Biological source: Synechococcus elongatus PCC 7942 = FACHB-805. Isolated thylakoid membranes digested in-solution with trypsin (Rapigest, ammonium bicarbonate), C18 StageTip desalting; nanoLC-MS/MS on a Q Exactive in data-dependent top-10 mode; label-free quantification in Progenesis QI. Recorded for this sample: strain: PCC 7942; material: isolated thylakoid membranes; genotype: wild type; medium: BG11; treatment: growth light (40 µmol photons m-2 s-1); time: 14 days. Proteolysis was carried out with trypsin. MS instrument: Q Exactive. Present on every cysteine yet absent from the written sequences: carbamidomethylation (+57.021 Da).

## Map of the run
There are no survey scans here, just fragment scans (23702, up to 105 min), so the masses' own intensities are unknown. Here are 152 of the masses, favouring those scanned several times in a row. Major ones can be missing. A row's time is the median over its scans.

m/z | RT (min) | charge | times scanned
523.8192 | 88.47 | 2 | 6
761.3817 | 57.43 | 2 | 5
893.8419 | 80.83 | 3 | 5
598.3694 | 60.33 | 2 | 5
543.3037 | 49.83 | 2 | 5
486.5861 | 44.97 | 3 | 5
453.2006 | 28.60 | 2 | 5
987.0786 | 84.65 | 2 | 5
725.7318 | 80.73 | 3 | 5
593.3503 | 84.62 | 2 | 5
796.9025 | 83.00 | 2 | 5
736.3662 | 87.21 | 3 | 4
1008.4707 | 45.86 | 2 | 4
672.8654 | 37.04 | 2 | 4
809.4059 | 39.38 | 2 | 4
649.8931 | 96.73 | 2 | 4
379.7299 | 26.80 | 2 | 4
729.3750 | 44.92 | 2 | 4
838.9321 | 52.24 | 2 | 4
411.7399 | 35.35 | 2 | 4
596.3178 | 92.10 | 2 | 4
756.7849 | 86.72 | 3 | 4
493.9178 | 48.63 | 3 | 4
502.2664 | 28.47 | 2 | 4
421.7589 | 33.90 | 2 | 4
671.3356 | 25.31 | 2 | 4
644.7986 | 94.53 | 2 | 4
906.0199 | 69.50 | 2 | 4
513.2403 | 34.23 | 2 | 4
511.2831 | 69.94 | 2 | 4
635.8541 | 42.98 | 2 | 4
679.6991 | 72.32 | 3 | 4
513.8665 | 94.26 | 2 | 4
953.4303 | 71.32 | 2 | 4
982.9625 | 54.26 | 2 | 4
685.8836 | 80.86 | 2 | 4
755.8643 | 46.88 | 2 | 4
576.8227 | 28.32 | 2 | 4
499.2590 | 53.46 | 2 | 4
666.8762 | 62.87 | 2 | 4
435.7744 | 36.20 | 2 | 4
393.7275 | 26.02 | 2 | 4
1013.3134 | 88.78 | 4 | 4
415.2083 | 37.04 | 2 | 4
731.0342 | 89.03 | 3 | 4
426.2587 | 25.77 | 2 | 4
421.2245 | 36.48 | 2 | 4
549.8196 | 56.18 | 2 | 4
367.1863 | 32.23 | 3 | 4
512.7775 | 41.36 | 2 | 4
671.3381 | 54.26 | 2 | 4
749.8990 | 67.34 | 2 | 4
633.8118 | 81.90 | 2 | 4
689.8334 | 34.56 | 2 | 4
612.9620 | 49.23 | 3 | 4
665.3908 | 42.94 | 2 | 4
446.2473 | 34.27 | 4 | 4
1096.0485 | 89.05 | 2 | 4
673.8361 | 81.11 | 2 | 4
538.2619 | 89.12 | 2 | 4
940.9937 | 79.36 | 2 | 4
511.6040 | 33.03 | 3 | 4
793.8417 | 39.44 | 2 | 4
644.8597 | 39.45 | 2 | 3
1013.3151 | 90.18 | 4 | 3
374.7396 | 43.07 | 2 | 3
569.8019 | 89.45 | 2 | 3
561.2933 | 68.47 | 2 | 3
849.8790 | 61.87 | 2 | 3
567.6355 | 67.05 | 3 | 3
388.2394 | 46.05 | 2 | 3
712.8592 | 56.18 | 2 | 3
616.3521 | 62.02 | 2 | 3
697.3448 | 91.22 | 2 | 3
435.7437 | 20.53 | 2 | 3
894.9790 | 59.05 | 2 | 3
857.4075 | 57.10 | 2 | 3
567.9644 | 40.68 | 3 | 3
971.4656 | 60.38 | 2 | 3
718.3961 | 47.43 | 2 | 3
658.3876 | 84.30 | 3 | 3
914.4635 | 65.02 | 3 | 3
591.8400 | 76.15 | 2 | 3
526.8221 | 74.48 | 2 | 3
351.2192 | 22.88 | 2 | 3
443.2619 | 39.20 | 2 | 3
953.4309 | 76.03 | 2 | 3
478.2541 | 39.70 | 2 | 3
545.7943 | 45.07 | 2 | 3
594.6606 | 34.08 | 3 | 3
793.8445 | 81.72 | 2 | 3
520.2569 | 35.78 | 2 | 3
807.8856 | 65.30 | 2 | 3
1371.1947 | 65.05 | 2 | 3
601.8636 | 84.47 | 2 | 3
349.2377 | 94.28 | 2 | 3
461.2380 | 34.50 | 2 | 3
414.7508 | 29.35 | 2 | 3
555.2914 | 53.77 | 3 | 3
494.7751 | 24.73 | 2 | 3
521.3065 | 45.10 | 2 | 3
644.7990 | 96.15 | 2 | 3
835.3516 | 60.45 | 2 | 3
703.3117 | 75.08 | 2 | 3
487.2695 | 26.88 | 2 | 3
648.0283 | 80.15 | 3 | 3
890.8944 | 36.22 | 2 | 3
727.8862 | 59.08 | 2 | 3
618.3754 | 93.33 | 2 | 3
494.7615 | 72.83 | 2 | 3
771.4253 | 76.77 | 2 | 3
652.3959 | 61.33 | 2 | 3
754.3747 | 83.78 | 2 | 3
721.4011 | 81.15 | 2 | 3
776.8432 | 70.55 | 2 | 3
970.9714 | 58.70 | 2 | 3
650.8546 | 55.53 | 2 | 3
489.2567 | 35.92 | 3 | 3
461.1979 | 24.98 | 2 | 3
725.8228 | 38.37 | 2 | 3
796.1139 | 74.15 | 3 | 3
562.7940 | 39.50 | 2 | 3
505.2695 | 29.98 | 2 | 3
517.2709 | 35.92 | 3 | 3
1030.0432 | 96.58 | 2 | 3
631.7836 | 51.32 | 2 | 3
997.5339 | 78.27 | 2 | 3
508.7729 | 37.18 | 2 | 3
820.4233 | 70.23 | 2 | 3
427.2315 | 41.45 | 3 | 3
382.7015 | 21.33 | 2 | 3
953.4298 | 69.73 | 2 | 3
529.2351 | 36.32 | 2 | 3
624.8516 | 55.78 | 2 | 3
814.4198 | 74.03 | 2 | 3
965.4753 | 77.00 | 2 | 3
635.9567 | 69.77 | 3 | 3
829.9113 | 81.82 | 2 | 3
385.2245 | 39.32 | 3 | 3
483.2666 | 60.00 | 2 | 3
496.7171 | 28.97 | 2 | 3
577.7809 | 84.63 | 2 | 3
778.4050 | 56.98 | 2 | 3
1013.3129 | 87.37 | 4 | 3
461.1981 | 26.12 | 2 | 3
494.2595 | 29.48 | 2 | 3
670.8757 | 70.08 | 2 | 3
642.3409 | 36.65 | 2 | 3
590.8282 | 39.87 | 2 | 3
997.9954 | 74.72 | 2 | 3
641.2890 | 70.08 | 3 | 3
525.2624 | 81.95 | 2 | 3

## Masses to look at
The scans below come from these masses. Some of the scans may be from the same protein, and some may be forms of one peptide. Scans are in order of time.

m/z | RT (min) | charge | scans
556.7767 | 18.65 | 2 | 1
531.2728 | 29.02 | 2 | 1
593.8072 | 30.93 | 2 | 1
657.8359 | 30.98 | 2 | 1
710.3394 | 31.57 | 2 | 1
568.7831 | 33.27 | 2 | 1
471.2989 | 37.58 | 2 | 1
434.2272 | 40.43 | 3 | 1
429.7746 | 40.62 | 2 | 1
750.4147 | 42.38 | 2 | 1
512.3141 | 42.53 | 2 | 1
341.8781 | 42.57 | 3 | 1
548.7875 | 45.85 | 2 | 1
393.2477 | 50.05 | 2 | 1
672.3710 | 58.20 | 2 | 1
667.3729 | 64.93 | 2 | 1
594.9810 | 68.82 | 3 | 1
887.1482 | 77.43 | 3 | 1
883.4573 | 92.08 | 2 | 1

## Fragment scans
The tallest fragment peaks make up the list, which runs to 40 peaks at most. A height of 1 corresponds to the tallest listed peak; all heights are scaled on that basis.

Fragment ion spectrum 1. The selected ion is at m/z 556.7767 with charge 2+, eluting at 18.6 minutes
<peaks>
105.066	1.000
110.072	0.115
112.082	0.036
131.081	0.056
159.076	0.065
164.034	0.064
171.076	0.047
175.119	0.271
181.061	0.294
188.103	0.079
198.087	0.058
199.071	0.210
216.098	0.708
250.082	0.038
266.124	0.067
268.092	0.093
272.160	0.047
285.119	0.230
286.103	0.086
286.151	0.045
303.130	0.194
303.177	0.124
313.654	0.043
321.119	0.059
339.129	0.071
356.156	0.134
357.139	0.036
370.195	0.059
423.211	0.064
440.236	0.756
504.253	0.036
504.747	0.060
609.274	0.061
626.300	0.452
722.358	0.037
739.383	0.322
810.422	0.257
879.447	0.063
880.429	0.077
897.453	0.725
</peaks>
Peak identities:
175.119 y1+ +R
303.177 y2+ +Q
440.236 y3+ +H
626.300 y5+ +AD
313.654 y5++
739.383 y6+ +L
370.195 y6++
810.422 y7+ +A
897.453 y8+ +S
216.098 b2+ +SQ
303.130 b3+ +S
286.151 y2-NH3+
423.211 y3-NH3+
609.274 y5-NH3+
722.358 y6-NH3+
879.447 y8-H2O+
880.429 y8-NH3+
504.253 y9-H2O++
504.747 y9-NH3++
198.087 b2-H2O+
199.071 b2-NH3+
285.119 b3-H2O+
286.103 b3-NH3+
356.156 b4-H2O+
357.139 b4-NH3+
188.103 a2+
131.081 internal SA-CO
159.076 internal SA
266.124 internal HQ
272.160 internal SAL
110.072 immonium H
Call: SQSALADHQR (prob. 99%)
Source protein: Cell division protein Ftn2 (Synpcc7942_1943, Q93AK0)

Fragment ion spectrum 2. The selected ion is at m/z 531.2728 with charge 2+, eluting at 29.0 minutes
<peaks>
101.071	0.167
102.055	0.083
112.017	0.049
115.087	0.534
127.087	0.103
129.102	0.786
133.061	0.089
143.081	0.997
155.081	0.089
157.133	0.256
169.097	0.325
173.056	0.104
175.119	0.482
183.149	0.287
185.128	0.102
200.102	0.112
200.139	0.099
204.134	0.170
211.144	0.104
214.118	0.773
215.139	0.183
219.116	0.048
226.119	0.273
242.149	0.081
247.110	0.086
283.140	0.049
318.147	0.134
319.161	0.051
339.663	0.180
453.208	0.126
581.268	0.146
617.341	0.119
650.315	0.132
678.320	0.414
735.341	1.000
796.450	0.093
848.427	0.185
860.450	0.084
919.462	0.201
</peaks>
Peak identities:
175.119 y1+ +R
453.208 y3+ +YD
581.268 y4+ +Q
678.320 y5+ +P
339.663 y5++
735.341 y6+ +G
848.427 y7+ +L
919.462 y8+ +A
143.081 b2+ +AA
214.118 b3+ +A
115.087 a2+
127.087 internal GP-CO
155.081 internal GP
157.133 internal AL-CO
185.128 internal AL
226.119 internal PQ
242.149 internal ALG
283.140 internal GPQ
101.071 immonium Q
Call: AAALGPQYDR (prob. 99%)
Source protein: Cell division protein Ftn2 (Synpcc7942_1943, Q93AK0)

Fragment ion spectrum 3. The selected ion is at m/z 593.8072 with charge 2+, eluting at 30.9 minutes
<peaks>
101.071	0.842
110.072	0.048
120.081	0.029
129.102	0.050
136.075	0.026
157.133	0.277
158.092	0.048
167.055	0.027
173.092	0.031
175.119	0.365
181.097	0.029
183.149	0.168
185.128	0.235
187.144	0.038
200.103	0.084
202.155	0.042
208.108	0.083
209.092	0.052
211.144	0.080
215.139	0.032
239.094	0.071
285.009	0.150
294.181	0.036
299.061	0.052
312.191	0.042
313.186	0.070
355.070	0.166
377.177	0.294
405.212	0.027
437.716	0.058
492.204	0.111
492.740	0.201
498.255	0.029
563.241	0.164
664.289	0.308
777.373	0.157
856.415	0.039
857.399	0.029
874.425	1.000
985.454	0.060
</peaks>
Peak identities:
175.119 y1+ +R
377.177 y3+ +SD
492.204 y4+ +D
563.241 y5+ +A
664.289 y6+ +T
777.373 y7+ +L
874.425 y8+ +P
437.716 y8++
185.128 b2+ +LA
313.186 b3+ +Q
158.092 y1-NH3+
856.415 y8-H2O+
857.399 y8-NH3+
985.454 y9-NH3+
492.740 y9-H2O++
157.133 a2+
173.092 internal TA
183.149 internal PL-CO
187.144 internal LT-CO
200.103 internal AQ
211.144 internal PL
215.139 internal LT
294.181 internal PLT-H2O
312.191 internal PLT
498.255 internal PLTAD
101.071 immonium Q
Call: LAQPLTADSDR (prob. 99%)
Source protein: Cell division protein Ftn2 (Synpcc7942_1943, Q93AK0)

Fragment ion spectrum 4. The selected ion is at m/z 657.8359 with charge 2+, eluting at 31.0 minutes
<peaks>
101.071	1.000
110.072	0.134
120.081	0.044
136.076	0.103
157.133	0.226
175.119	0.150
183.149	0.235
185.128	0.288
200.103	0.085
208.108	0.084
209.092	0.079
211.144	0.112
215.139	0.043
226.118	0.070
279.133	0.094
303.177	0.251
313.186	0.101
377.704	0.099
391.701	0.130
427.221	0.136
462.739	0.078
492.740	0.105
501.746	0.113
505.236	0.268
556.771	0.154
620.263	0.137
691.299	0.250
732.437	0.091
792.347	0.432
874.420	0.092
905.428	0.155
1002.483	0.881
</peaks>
Against scan 3, this peptide measures about 128.06 Da heavier. Recurring here: that scan's b2+ and b3+. Moved by the same mass: scan 3's y1+ to 303.177 (y2+ here), y3+ to 505.236 (y4+ here), y4+ to 620.263 (y5+ here), y5+ to 691.299 (y6+ here), y6+ to 792.347 (y7+ here).
Peak identities:
303.177 y2+ +RQ
505.236 y4+ +SD
620.263 y5+ +D
691.299 y6+ +A
792.347 y7+ +T
905.428 y8+ +L
1002.483 y9+ +P
501.746 y9++
185.128 b2+ +LA
313.186 b3+ +Q
492.740 y9-H2O++
556.771 y10-H2O++
157.133 a2+
183.149 internal PL-CO
200.103 internal AQ
211.144 internal PL
215.139 internal LT
226.118 internal QP
101.071 immonium Q
Call: LAQPLTADSDRQ (prob. 99%)
Source protein: Cell division protein Ftn2 (Synpcc7942_1943, Q93AK0)

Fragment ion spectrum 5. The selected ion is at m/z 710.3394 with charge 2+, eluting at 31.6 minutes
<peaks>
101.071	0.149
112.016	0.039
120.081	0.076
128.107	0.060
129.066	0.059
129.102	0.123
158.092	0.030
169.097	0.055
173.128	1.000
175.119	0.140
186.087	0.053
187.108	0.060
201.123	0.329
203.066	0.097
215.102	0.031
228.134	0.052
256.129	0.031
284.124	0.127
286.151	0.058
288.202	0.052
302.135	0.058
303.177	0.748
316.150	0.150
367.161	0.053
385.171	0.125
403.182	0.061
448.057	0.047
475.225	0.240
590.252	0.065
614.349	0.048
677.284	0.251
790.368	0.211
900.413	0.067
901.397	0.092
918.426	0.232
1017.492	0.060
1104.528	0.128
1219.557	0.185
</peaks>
Peak identities:
175.119 y1+ +R
303.177 y2+ +Q
475.225 y4+ +GD
590.252 y5+ +D
677.284 y6+ +S
790.368 y7+ +L
918.426 y8+ +Q
1017.492 y9+ +V
1104.528 y10+ +S
1219.557 y11+ +D
201.123 b2+ +TV
316.150 b3+ +D
403.182 b4+ +S
158.092 y1-NH3+
286.151 y2-NH3+
900.413 y8-H2O+
901.397 y8-NH3+
385.171 b4-H2O+
173.128 a2+
169.097 internal SV-H2O
187.108 internal SV
203.066 internal DS
215.102 internal VD
228.134 internal VQ
284.124 internal VDS-H2O
302.135 internal VDS
101.071 immonium Q
Call: TVDSVQLSDGDQR (prob. 99%)
Source protein: Cell division protein Ftn2 (Synpcc7942_1943, Q93AK0)

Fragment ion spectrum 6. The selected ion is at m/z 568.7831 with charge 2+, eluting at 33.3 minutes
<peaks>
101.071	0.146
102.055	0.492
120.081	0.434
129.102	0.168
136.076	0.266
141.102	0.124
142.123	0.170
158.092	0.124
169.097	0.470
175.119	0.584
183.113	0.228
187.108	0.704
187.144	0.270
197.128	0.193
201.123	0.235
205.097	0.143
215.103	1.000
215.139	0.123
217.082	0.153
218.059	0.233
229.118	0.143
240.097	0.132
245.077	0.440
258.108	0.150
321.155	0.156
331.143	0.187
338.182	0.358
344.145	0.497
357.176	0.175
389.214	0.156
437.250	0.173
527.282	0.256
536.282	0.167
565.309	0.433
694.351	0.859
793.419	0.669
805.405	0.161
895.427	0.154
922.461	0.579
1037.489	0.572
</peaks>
Peak identities:
175.119 y1+ +R
338.182 y2+ +Y
437.250 y3+ +V
565.309 y4+ +Q
694.351 y5+ +E
793.419 y6+ +V
922.461 y7+ +E
1037.489 y8+ +D
215.103 b2+ +VD
344.145 b3+ +E
158.092 y1-NH3+
321.155 y2-NH3+
187.108 a2+
201.123 internal EV-CO
217.082 internal DE-CO
229.118 internal EV
240.097 internal EQ-H2O
245.077 internal DE
258.108 internal EQ
357.176 internal VEQ
101.071 immonium Q
102.055 immonium E
136.076 immonium Y
Call: VDEVEQVYR (prob. 99%)
Source protein: Cell division protein Ftn2 (Synpcc7942_1943, Q93AK0)

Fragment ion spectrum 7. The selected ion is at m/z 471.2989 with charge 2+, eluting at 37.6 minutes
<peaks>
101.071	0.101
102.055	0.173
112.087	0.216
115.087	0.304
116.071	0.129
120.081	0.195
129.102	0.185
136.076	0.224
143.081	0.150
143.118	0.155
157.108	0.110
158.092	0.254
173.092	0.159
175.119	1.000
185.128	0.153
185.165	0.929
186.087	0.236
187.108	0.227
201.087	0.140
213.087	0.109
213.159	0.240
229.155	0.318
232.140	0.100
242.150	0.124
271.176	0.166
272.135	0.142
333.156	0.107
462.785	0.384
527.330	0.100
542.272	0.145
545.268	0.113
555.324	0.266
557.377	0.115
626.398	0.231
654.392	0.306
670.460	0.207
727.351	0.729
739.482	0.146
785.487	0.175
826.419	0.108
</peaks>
Peak identities:
175.119 y1+ +R
557.377 y5+
670.460 y6+ +L
785.487 y7+ +D
272.135 b2+ +RD
555.324 b5+ +LGL
654.392 b6+ +V
157.108 y1-H2O+
158.092 y1-NH3+
271.176 y2-NH3+
527.330 a5+
626.398 a6+
462.785 prec-NH3++
112.087 immonium R-NH3
Call: RDLGLVIR (prob. 99%)
Source protein: Cell division protein Ftn2 (Synpcc7942_1943, Q93AK0)

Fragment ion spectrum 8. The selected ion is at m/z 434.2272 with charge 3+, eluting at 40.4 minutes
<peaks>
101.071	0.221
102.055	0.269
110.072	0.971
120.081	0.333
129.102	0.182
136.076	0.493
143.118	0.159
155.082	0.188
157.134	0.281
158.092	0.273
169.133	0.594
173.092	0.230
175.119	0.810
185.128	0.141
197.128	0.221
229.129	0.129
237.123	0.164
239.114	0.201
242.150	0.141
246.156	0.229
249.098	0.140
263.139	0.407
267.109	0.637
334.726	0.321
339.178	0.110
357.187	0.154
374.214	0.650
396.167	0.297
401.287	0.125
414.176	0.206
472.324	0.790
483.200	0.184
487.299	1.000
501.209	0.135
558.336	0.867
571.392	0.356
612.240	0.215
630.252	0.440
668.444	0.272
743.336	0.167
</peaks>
Peak identities:
175.119 y1+ +R
246.156 y2+ +A
374.214 y3+ +Q
487.299 y4+ +L
558.336 y5+ +A
267.109 b2+ +HE
414.176 b3+ +F
501.209 b4+ +S
630.252 b5+ +E
743.336 b6+ +L
158.092 y1-NH3+
229.129 y2-NH3+
357.187 y3-NH3+
249.098 b2-H2O+
396.167 b3-H2O+
483.200 b4-H2O+
612.240 b5-H2O+
239.114 a2+
157.134 internal LA-CO
185.128 internal LA
242.150 internal LQ
101.071 immonium Q
102.055 immonium E
110.072 immonium H
120.081 immonium F
Call: HEFSELALQAR (prob. 99%)
Source protein: Cell division protein Ftn2 (Synpcc7942_1943, Q93AK0)

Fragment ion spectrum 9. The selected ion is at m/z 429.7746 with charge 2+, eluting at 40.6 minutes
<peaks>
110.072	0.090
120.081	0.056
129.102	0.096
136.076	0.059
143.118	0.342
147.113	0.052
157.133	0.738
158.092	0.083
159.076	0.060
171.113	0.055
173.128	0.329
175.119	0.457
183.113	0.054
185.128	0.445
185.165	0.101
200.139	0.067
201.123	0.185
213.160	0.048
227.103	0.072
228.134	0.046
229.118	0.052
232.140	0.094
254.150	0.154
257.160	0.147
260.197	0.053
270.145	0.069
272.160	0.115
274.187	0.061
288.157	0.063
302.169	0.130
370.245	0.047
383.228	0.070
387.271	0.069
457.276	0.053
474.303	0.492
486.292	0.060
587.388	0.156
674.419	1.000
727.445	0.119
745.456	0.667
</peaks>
Peak identities:
175.119 y1+ +R
274.187 y2+ +V
387.271 y3+ +L
474.303 y4+ +S
587.388 y5+ +I
674.419 y6+ +S
745.456 y7+ +A
185.128 b2+ +IA
272.160 b3+ +S
158.092 y1-NH3+
257.160 y2-NH3+
370.245 y3-NH3+
457.276 y4-NH3+
727.445 y7-H2O+
254.150 b3-H2O+
157.133 a2+
159.076 internal AS
173.128 internal SI-CO
183.113 internal SI-H2O
185.165 internal LV-CO
201.123 internal SI
213.160 internal LV
270.145 internal SIS-H2O
288.157 internal SIS
Call: IASISLVR (prob. 99%)
Source protein: Cell division protein Ftn2 (Synpcc7942_1943, Q93AK0)

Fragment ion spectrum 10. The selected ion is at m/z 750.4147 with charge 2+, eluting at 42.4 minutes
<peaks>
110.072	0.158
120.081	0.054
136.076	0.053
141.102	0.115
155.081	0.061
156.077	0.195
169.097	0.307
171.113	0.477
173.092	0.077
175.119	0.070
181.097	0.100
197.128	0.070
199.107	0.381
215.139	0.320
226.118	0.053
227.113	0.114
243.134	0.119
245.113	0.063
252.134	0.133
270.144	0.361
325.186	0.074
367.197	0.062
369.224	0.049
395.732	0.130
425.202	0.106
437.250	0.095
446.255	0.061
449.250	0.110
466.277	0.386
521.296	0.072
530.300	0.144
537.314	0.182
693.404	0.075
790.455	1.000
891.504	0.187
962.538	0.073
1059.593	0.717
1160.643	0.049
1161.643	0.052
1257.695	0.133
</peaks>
Peak identities:
175.119 y1+ +R
369.224 y3+ +PP
466.277 y4+ +P
537.314 y5+ +A
693.404 y7+ +GV
790.455 y8+ +P
395.732 y8++
891.504 y9+ +T
446.255 y9++
962.538 y10+ +A
1059.593 y11+ +P
530.300 y11++
1160.643 y12+ +T
1257.695 y13+ +P
243.134 b2+ +EL
449.250 y4-NH3+
437.250 y9-H2O++
521.296 y11-H2O++
215.139 a2+
141.102 internal PA-CO
155.081 internal PG
169.097 internal PA
171.113 internal VA
173.092 internal AT
181.097 internal PT-H2O
199.107 internal PT
252.134 internal TPA-H2O
270.144 internal TPA
325.186 internal PGVA
367.197 internal PTPA
1161.643 y12+ 13C
Call: ELPTPATPGVAPPPR (prob. 99%)
Source protein: Cell division protein Ftn2 (Synpcc7942_1943, Q93AK0)

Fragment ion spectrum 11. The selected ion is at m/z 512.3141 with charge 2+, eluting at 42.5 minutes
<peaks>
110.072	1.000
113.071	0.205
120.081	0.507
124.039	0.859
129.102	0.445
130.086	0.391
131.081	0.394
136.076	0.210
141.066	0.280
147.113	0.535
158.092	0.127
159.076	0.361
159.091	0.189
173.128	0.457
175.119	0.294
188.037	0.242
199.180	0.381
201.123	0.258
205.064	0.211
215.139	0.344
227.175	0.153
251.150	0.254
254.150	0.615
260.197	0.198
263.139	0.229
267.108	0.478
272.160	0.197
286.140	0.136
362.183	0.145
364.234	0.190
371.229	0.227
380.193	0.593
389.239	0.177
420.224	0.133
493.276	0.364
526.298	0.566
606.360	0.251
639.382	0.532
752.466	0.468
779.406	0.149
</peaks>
Peak identities:
147.113 y1+ +K
260.197 y2+ +L
389.239 y3+ +E
526.298 y4+ +H
639.382 y5+ +L
752.466 y6+ +L
159.076 b2+ +AS
272.160 b3+ +L
129.102 y1-H2O+
130.086 y1-NH3+
371.229 y3-H2O+
141.066 b2-H2O+
254.150 b3-H2O+
131.081 a2+
173.128 internal SL-CO
199.180 internal LL-CO
201.123 internal SL
227.175 internal LL
251.150 internal LH
267.108 internal HE
362.183 internal LHE-H2O
364.234 internal LLH
380.193 internal LHE
493.276 internal LLHE
110.072 immonium H
Call: ASLLLHELK (prob. 99%)
Source protein: Cell division protein Ftn2 (Synpcc7942_1943, Q93AK0)

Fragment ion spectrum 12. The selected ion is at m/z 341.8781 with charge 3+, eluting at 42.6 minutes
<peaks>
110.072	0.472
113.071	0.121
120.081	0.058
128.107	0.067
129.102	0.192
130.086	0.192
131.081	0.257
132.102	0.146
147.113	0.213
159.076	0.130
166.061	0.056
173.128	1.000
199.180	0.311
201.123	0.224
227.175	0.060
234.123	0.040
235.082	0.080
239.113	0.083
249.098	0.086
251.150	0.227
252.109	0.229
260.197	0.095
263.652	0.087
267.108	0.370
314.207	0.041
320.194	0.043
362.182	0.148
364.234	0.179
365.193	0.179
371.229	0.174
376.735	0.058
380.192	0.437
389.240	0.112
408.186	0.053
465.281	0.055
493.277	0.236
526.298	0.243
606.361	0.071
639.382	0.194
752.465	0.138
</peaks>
The same neutral mass as scan 11, in a different charge state and at about the same time. Recurring here: that scan's b2+, y1+, y2+, y3+, y4+, y5+ and y6+.
Peak identities:
147.113 y1+ +K
260.197 y2+ +L
389.240 y3+ +E
526.298 y4+ +H
263.652 y4++
639.382 y5+ +L
320.194 y5++
752.465 y6+ +L
376.735 y6++
159.076 b2+ +AS
129.102 y1-H2O+
130.086 y1-NH3+
371.229 y3-H2O+
131.081 a2+
314.207 internal SLL
362.182 internal LHE-H2O
364.234 internal LLH
380.192 internal LHE
493.277 internal LLHE
110.072 immonium H
Call: ASLLLHELK (prob. 99%)
Source protein: Cell division protein Ftn2 (Synpcc7942_1943, Q93AK0)

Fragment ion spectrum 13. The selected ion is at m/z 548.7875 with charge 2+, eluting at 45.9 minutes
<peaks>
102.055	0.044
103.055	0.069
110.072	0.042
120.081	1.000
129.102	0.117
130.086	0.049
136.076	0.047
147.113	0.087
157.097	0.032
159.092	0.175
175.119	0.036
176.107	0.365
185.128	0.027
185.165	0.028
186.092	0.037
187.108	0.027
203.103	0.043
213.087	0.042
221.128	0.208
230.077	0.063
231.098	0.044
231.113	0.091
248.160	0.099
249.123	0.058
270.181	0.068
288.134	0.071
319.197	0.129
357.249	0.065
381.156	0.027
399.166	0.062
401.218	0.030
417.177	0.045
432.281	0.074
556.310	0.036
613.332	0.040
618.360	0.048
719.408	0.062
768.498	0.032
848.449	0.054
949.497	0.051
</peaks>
Peak identities:
147.113 y1+ +K
248.160 y2+ +T
319.197 y3+ +A
432.281 y4+ +L
618.360 y5+ +W
719.408 y6+ +T
848.449 y7+ +E
949.497 y8+ +T
249.123 b2+ +FT
129.102 y1-H2O+
130.086 y1-NH3+
231.113 b2-H2O+
221.128 a2+
185.128 internal LA
203.103 internal TE-CO
213.087 internal TE-H2O
231.098 internal TE
288.134 internal TW
399.166 internal ETW-H2O
401.218 internal TWL
417.177 internal ETW
102.055 immonium E
120.081 immonium F
159.092 immonium W
Call: FTETWLATK (prob. 99%)
Source protein: Cell division protein Ftn2 (Synpcc7942_1943, Q93AK0)

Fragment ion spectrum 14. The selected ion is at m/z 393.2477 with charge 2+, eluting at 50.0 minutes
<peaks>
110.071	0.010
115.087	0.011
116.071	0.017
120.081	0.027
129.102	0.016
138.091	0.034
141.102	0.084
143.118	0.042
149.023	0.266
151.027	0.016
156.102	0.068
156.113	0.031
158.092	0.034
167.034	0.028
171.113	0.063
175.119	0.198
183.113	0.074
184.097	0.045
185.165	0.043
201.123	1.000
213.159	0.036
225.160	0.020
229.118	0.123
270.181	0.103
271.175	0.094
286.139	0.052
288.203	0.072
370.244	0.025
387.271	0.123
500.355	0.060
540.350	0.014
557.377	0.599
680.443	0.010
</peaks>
Peak identities:
175.119 y1+ +R
288.203 y2+ +I
387.271 y3+ +V
500.355 y4+ +L
557.377 y5+ +G
229.118 b2+ +DL
286.139 b3+ +G
158.092 y1-NH3+
271.175 y2-NH3+
370.244 y3-NH3+
540.350 y5-NH3+
201.123 a2+
143.118 internal LG-CO
171.113 internal LG
185.165 internal LV-CO
213.159 internal LV
270.181 internal GLV
Call: DLGLVIR (prob. 99%)
Source protein: Cell division protein Ftn2 (Synpcc7942_1943, Q93AK0)

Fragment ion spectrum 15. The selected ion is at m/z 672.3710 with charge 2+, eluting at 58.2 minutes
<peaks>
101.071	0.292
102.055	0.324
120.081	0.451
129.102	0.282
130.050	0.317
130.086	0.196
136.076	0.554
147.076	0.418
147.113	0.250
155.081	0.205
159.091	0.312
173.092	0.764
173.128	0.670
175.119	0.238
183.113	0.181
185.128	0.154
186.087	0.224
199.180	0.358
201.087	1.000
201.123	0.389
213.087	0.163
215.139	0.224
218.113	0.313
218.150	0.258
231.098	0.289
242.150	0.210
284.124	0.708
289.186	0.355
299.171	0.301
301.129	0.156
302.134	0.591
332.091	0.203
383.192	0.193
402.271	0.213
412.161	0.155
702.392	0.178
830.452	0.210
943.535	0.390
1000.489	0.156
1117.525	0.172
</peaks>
Peak identities:
147.113 y1+ +K
218.150 y2+ +A
289.186 y3+ +A
402.271 y4+ +L
702.392 y6+ +NW
830.452 y7+ +Q
943.535 y8+ +L
201.087 b2+ +AE
302.134 b3+ +T
129.102 y1-H2O+
130.086 y1-NH3+
201.123 y2-NH3+
284.124 b3-H2O+
383.192 b4-H2O+
173.092 a2+
185.128 internal LA
213.087 internal ET-H2O
231.098 internal ET
242.150 internal LQ
301.129 internal NW
101.071 immonium Q
102.055 immonium E
159.091 immonium W
Call: AETVLQNWLAAK (prob. 99%)
Source protein: Cell division protein Ftn2 (Synpcc7942_1943, Q93AK0)

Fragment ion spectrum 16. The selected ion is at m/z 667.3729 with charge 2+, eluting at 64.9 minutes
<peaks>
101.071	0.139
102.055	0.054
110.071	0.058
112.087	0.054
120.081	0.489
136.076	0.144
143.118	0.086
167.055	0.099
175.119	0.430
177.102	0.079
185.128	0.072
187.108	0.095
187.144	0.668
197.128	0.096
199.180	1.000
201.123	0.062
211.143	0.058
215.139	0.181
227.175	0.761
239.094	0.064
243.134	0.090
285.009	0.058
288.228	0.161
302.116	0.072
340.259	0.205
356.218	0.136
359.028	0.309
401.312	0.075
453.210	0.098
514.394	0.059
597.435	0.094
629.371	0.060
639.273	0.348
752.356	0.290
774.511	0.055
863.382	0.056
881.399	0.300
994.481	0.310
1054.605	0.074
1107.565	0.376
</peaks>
Peak identities:
175.119 y1+ +R
453.210 y3+ +YD
639.273 y5+ +GE
752.356 y6+ +L
881.399 y7+ +E
994.481 y8+ +L
1107.565 y9+ +L
227.175 b2+ +LI
340.259 b3+ +L
863.382 y7-H2O+
199.180 a2+
215.139 internal LE-CO
243.134 internal LE
356.218 internal LLE
102.055 immonium E
112.087 immonium R-NH3
136.076 immonium Y
Call: LILLELGEYDR (prob. 99%)
Source protein: Cell division protein Ftn2 (Synpcc7942_1943, Q93AK0)

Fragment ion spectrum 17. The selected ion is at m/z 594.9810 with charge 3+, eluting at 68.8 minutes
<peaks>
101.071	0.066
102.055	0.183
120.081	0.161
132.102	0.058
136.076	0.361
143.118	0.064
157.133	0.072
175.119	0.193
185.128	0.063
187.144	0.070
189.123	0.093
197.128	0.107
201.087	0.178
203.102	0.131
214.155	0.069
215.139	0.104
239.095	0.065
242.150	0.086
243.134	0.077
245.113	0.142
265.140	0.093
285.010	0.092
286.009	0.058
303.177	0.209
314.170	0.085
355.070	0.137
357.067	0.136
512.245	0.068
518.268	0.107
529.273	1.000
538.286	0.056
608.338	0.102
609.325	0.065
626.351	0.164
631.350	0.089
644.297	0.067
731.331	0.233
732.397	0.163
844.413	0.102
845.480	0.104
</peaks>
Peak identities:
175.119 y1+ +R
303.177 y2+ +Q
529.273 y4+ +PE
265.140 y4++
644.297 y5+ +D
731.331 y6+ +S
844.413 y7+ +L
242.150 b2+ +QL
626.351 b6+
512.245 y4-NH3+
538.286 b5-NH3+
608.338 b6-H2O+
609.325 b6-NH3+
101.071 a1+
214.155 a2+
157.133 internal AI-CO
185.128 internal AI
201.087 internal EA
215.139 internal LE-CO
243.134 internal LE
314.170 internal LEA
102.055 immonium E
Call: QLLEAAIAELSDPEQR (prob. 99%)
Source protein: Cell division protein Ftn2 (Synpcc7942_1943, Q93AK0)

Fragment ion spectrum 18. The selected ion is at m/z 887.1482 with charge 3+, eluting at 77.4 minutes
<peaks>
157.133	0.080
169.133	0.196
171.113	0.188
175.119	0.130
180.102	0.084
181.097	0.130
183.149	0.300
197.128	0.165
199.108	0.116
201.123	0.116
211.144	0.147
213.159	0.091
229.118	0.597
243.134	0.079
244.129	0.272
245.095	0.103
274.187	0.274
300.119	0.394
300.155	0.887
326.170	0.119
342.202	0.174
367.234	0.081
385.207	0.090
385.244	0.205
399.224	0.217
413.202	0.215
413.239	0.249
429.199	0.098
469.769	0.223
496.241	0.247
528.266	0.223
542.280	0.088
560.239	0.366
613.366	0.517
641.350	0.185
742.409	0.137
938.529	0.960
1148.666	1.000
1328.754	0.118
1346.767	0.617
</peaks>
Peak identities:
175.119 y1+ +R
274.187 y2+ +V
613.366 y5+ +PLE
742.409 y6+ +E
469.769 y8++ +PV
1148.666 y10+ +PL
1346.767 y12+ +PT
229.118 b2+ +LD
300.155 b3+ +A
413.239 b4+ +I
641.350 b6+ +VE
1328.754 y12-H2O+
201.123 a2+
385.244 a4+
169.133 internal PV-CO
171.113 internal PT-CO
181.097 internal PT-H2O
183.149 internal LP-CO
197.128 internal PV
199.108 internal PT
211.144 internal LP
213.159 internal IV
243.134 internal EL
245.095 internal M(ox)P
300.119 internal PSD
326.170 internal PVE
342.202 internal IVE
399.224 internal DAIV
413.202 internal LPSD
560.239 internal PSDLM(ox)
Call: LDAIVELPSDLM(ox)PTPLPVEPLEVR (prob. 99%)
Source protein: Cell division protein Ftn2 (Synpcc7942_1943, Q93AK0)

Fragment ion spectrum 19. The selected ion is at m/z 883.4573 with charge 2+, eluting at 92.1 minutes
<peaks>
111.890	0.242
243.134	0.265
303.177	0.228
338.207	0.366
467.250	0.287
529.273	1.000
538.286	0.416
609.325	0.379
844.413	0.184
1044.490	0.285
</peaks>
Compared with scan 17, this peptide measures about 17.02 Da lighter. The peaks in common include scan 17's y2+, y4+ and y7+. Moved by the same mass: that scan's b6+ to 609.325.
Peak identities:
303.177 y2+ +QR
529.273 y4+ +PE
844.413 y7+ +LSD
1044.490 y9+ +AE
338.207 b3+ +(pyro)-QLL
467.250 b4+ +E
538.286 b5+ +A
609.325 b6+ +A
243.134 internal LE
Call: (pyro)-QLLEAAIAELSDPEQR (prob. 90%)
Source protein: Cell division protein Ftn2 (Synpcc7942_1943, Q93AK0)

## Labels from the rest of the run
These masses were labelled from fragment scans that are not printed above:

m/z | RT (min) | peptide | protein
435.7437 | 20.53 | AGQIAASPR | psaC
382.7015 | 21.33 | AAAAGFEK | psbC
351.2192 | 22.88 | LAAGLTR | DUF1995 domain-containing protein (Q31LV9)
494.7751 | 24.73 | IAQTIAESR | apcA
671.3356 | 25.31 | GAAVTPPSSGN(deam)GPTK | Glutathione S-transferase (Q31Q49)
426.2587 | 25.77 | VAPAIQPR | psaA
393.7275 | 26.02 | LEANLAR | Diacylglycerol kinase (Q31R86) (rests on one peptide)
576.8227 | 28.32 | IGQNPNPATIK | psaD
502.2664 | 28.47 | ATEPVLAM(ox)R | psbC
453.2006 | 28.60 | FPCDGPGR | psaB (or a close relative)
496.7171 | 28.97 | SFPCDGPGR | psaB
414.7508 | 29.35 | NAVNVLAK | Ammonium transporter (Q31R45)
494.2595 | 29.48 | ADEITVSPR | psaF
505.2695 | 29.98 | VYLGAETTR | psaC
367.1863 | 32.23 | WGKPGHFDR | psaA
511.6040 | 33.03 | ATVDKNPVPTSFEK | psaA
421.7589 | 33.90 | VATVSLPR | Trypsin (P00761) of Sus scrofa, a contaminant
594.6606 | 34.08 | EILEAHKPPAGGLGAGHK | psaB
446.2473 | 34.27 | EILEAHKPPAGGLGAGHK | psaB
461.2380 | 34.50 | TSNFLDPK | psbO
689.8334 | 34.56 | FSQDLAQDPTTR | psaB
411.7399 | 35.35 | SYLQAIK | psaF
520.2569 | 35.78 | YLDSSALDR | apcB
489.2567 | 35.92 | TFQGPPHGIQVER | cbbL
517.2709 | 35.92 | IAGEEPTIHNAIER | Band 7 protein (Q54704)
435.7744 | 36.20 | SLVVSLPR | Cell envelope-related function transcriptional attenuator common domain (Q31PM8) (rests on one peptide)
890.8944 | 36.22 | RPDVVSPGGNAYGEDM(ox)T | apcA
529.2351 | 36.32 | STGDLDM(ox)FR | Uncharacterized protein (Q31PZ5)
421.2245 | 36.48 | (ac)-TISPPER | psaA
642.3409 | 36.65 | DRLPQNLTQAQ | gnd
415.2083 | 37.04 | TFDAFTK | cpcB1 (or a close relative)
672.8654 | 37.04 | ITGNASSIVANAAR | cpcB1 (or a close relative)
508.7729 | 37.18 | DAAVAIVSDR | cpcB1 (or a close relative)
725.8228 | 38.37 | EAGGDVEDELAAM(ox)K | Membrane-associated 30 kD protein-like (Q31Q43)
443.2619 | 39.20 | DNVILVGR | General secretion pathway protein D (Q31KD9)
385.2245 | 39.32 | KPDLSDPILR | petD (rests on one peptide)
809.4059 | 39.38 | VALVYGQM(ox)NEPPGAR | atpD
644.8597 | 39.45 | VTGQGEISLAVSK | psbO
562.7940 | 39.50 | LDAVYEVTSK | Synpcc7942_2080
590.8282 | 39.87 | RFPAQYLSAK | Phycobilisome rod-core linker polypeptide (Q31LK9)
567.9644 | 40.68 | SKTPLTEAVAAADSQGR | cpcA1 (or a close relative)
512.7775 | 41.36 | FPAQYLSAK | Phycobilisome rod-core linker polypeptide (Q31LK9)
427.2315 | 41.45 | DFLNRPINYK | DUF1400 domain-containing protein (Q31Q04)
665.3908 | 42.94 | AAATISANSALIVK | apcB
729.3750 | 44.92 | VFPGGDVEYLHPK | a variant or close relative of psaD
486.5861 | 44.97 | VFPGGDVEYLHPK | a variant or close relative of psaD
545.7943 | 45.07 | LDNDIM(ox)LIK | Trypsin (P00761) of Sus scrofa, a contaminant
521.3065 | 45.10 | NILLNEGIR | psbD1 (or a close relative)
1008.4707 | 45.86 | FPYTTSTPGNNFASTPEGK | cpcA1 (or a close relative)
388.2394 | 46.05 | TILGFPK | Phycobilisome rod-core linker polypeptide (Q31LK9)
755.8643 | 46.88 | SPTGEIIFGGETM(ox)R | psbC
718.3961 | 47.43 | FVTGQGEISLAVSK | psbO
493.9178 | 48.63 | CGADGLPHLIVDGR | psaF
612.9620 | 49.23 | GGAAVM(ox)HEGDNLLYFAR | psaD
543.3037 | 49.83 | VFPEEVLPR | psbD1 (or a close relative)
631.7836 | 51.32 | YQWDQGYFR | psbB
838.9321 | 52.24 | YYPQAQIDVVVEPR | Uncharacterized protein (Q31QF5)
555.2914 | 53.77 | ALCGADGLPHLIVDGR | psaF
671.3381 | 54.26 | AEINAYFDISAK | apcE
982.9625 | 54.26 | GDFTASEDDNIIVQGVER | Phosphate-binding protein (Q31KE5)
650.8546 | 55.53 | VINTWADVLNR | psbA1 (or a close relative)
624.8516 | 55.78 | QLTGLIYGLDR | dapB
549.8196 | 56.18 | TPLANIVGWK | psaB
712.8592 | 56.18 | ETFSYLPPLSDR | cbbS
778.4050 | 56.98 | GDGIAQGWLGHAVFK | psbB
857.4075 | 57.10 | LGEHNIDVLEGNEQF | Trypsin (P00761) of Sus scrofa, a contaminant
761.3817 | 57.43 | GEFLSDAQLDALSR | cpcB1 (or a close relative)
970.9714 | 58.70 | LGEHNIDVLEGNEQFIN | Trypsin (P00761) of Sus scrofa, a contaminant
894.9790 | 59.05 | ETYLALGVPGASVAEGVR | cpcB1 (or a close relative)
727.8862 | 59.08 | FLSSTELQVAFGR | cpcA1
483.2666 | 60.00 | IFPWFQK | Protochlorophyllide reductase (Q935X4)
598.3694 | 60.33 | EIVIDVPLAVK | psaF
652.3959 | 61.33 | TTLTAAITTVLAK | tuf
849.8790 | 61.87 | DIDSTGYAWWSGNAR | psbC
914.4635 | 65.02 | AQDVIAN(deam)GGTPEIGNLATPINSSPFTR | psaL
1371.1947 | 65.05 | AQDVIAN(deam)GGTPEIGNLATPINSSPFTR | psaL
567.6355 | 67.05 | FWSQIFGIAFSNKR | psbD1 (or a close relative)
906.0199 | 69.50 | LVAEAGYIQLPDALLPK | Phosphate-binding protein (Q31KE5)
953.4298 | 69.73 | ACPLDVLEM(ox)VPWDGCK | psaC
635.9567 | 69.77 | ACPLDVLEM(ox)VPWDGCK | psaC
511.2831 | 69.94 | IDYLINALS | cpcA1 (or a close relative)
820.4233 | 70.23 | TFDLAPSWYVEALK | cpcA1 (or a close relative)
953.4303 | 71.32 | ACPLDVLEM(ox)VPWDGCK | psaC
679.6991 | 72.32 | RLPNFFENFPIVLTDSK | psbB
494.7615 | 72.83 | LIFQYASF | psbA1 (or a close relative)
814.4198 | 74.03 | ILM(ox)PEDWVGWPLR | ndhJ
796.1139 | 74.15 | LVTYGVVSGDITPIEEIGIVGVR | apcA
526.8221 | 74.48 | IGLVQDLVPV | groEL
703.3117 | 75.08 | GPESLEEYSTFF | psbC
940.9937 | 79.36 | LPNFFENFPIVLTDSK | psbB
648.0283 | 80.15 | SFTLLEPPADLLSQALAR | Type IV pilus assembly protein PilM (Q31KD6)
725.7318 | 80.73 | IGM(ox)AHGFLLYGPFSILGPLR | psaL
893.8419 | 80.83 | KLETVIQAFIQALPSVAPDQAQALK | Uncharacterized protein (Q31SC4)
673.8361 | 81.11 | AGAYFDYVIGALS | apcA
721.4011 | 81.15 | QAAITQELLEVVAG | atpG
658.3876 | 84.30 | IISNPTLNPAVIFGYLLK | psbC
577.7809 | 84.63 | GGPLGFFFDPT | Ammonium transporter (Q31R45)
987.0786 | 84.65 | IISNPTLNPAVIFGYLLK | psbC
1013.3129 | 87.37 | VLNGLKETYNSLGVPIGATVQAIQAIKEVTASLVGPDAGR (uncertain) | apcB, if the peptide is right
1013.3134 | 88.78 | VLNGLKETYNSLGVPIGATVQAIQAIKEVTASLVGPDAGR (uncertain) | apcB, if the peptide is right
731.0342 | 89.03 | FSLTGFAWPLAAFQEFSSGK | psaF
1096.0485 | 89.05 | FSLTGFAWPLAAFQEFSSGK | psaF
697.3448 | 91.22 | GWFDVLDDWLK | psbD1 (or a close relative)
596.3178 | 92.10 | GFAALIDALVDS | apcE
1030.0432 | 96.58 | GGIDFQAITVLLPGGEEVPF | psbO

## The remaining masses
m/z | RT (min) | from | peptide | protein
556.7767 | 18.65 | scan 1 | SQSALADHQR | Cell division protein Ftn2 (Q93AK0)
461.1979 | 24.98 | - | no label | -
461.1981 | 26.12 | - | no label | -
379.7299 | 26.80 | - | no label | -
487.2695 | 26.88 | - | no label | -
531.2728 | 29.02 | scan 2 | AAALGPQYDR | Cell division protein Ftn2 (Q93AK0)
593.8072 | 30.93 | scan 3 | LAQPLTADSDR | Cell division protein Ftn2 (Q93AK0)
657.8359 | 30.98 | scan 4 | LAQPLTADSDRQ | Cell division protein Ftn2 (Q93AK0)
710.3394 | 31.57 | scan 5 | TVDSVQLSDGDQR | Cell division protein Ftn2 (Q93AK0)
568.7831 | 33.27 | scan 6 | VDEVEQVYR | Cell division protein Ftn2 (Q93AK0)
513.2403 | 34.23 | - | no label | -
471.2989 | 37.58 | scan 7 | RDLGLVIR | Cell division protein Ftn2 (Q93AK0)
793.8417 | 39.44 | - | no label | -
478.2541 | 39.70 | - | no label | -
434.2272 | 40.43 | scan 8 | HEFSELALQAR | Cell division protein Ftn2 (Q93AK0)
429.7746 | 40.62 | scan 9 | IASISLVR | Cell division protein Ftn2 (Q93AK0)
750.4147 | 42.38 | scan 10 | ELPTPATPGVAPPPR | Cell division protein Ftn2 (Q93AK0)
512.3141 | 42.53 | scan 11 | ASLLLHELK | Cell division protein Ftn2 (Q93AK0)
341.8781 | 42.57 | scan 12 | ASLLLHELK | Cell division protein Ftn2 (Q93AK0)
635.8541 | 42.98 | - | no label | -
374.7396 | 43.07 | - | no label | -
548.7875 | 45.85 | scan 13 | FTETWLATK | Cell division protein Ftn2 (Q93AK0)
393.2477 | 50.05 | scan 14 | DLGLVIR | Cell division protein Ftn2 (Q93AK0)
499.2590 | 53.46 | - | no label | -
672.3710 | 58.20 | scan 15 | AETVLQNWLAAK | Cell division protein Ftn2 (Q93AK0)
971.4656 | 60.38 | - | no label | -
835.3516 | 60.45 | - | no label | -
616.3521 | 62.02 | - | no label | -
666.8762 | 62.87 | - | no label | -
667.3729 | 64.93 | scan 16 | LILLELGEYDR | Cell division protein Ftn2 (Q93AK0)
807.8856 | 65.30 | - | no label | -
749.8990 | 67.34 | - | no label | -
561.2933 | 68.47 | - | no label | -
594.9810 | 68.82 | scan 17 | QLLEAAIAELSDPEQR | Cell division protein Ftn2 (Q93AK0)
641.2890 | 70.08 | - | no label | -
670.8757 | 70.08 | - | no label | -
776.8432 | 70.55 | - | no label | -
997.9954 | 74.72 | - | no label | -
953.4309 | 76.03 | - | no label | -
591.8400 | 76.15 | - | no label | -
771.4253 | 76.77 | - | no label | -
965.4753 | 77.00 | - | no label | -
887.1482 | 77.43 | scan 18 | LDAIVELPSDLM(ox)PTPLPVEPLEVR | Cell division protein Ftn2 (Q93AK0)
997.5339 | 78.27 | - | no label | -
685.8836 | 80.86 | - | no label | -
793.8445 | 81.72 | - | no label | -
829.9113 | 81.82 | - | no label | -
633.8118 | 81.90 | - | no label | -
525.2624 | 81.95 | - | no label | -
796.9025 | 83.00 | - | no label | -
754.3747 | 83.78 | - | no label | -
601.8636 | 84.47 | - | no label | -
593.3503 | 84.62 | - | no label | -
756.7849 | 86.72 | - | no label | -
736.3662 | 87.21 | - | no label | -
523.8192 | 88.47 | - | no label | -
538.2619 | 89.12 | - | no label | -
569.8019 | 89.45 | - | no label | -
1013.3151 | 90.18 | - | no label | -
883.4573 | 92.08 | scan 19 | (pyro)-QLLEAAIAELSDPEQR | Cell division protein Ftn2 (Q93AK0)
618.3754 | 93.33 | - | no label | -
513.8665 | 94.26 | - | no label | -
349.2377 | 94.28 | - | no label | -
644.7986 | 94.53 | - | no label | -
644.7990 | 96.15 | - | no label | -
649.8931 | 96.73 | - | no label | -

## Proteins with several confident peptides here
- Scans 1, 2, 3, 4, 5, 6, 7, 8, 9, 10, 11, 12, 13, 14, 15, 16, 17, 18 and 19: 17 peptides of Cell division protein Ftn2 (Synpcc7942_1943, Q93AK0). These scans cover residues 36-46, 48-63, 94-104, 162-171, 195-206, 292-300, 354-362, 390-413, 420-434, 512-533, 569-581, 588-596, 605-612 and 624-631 of its 631 residues.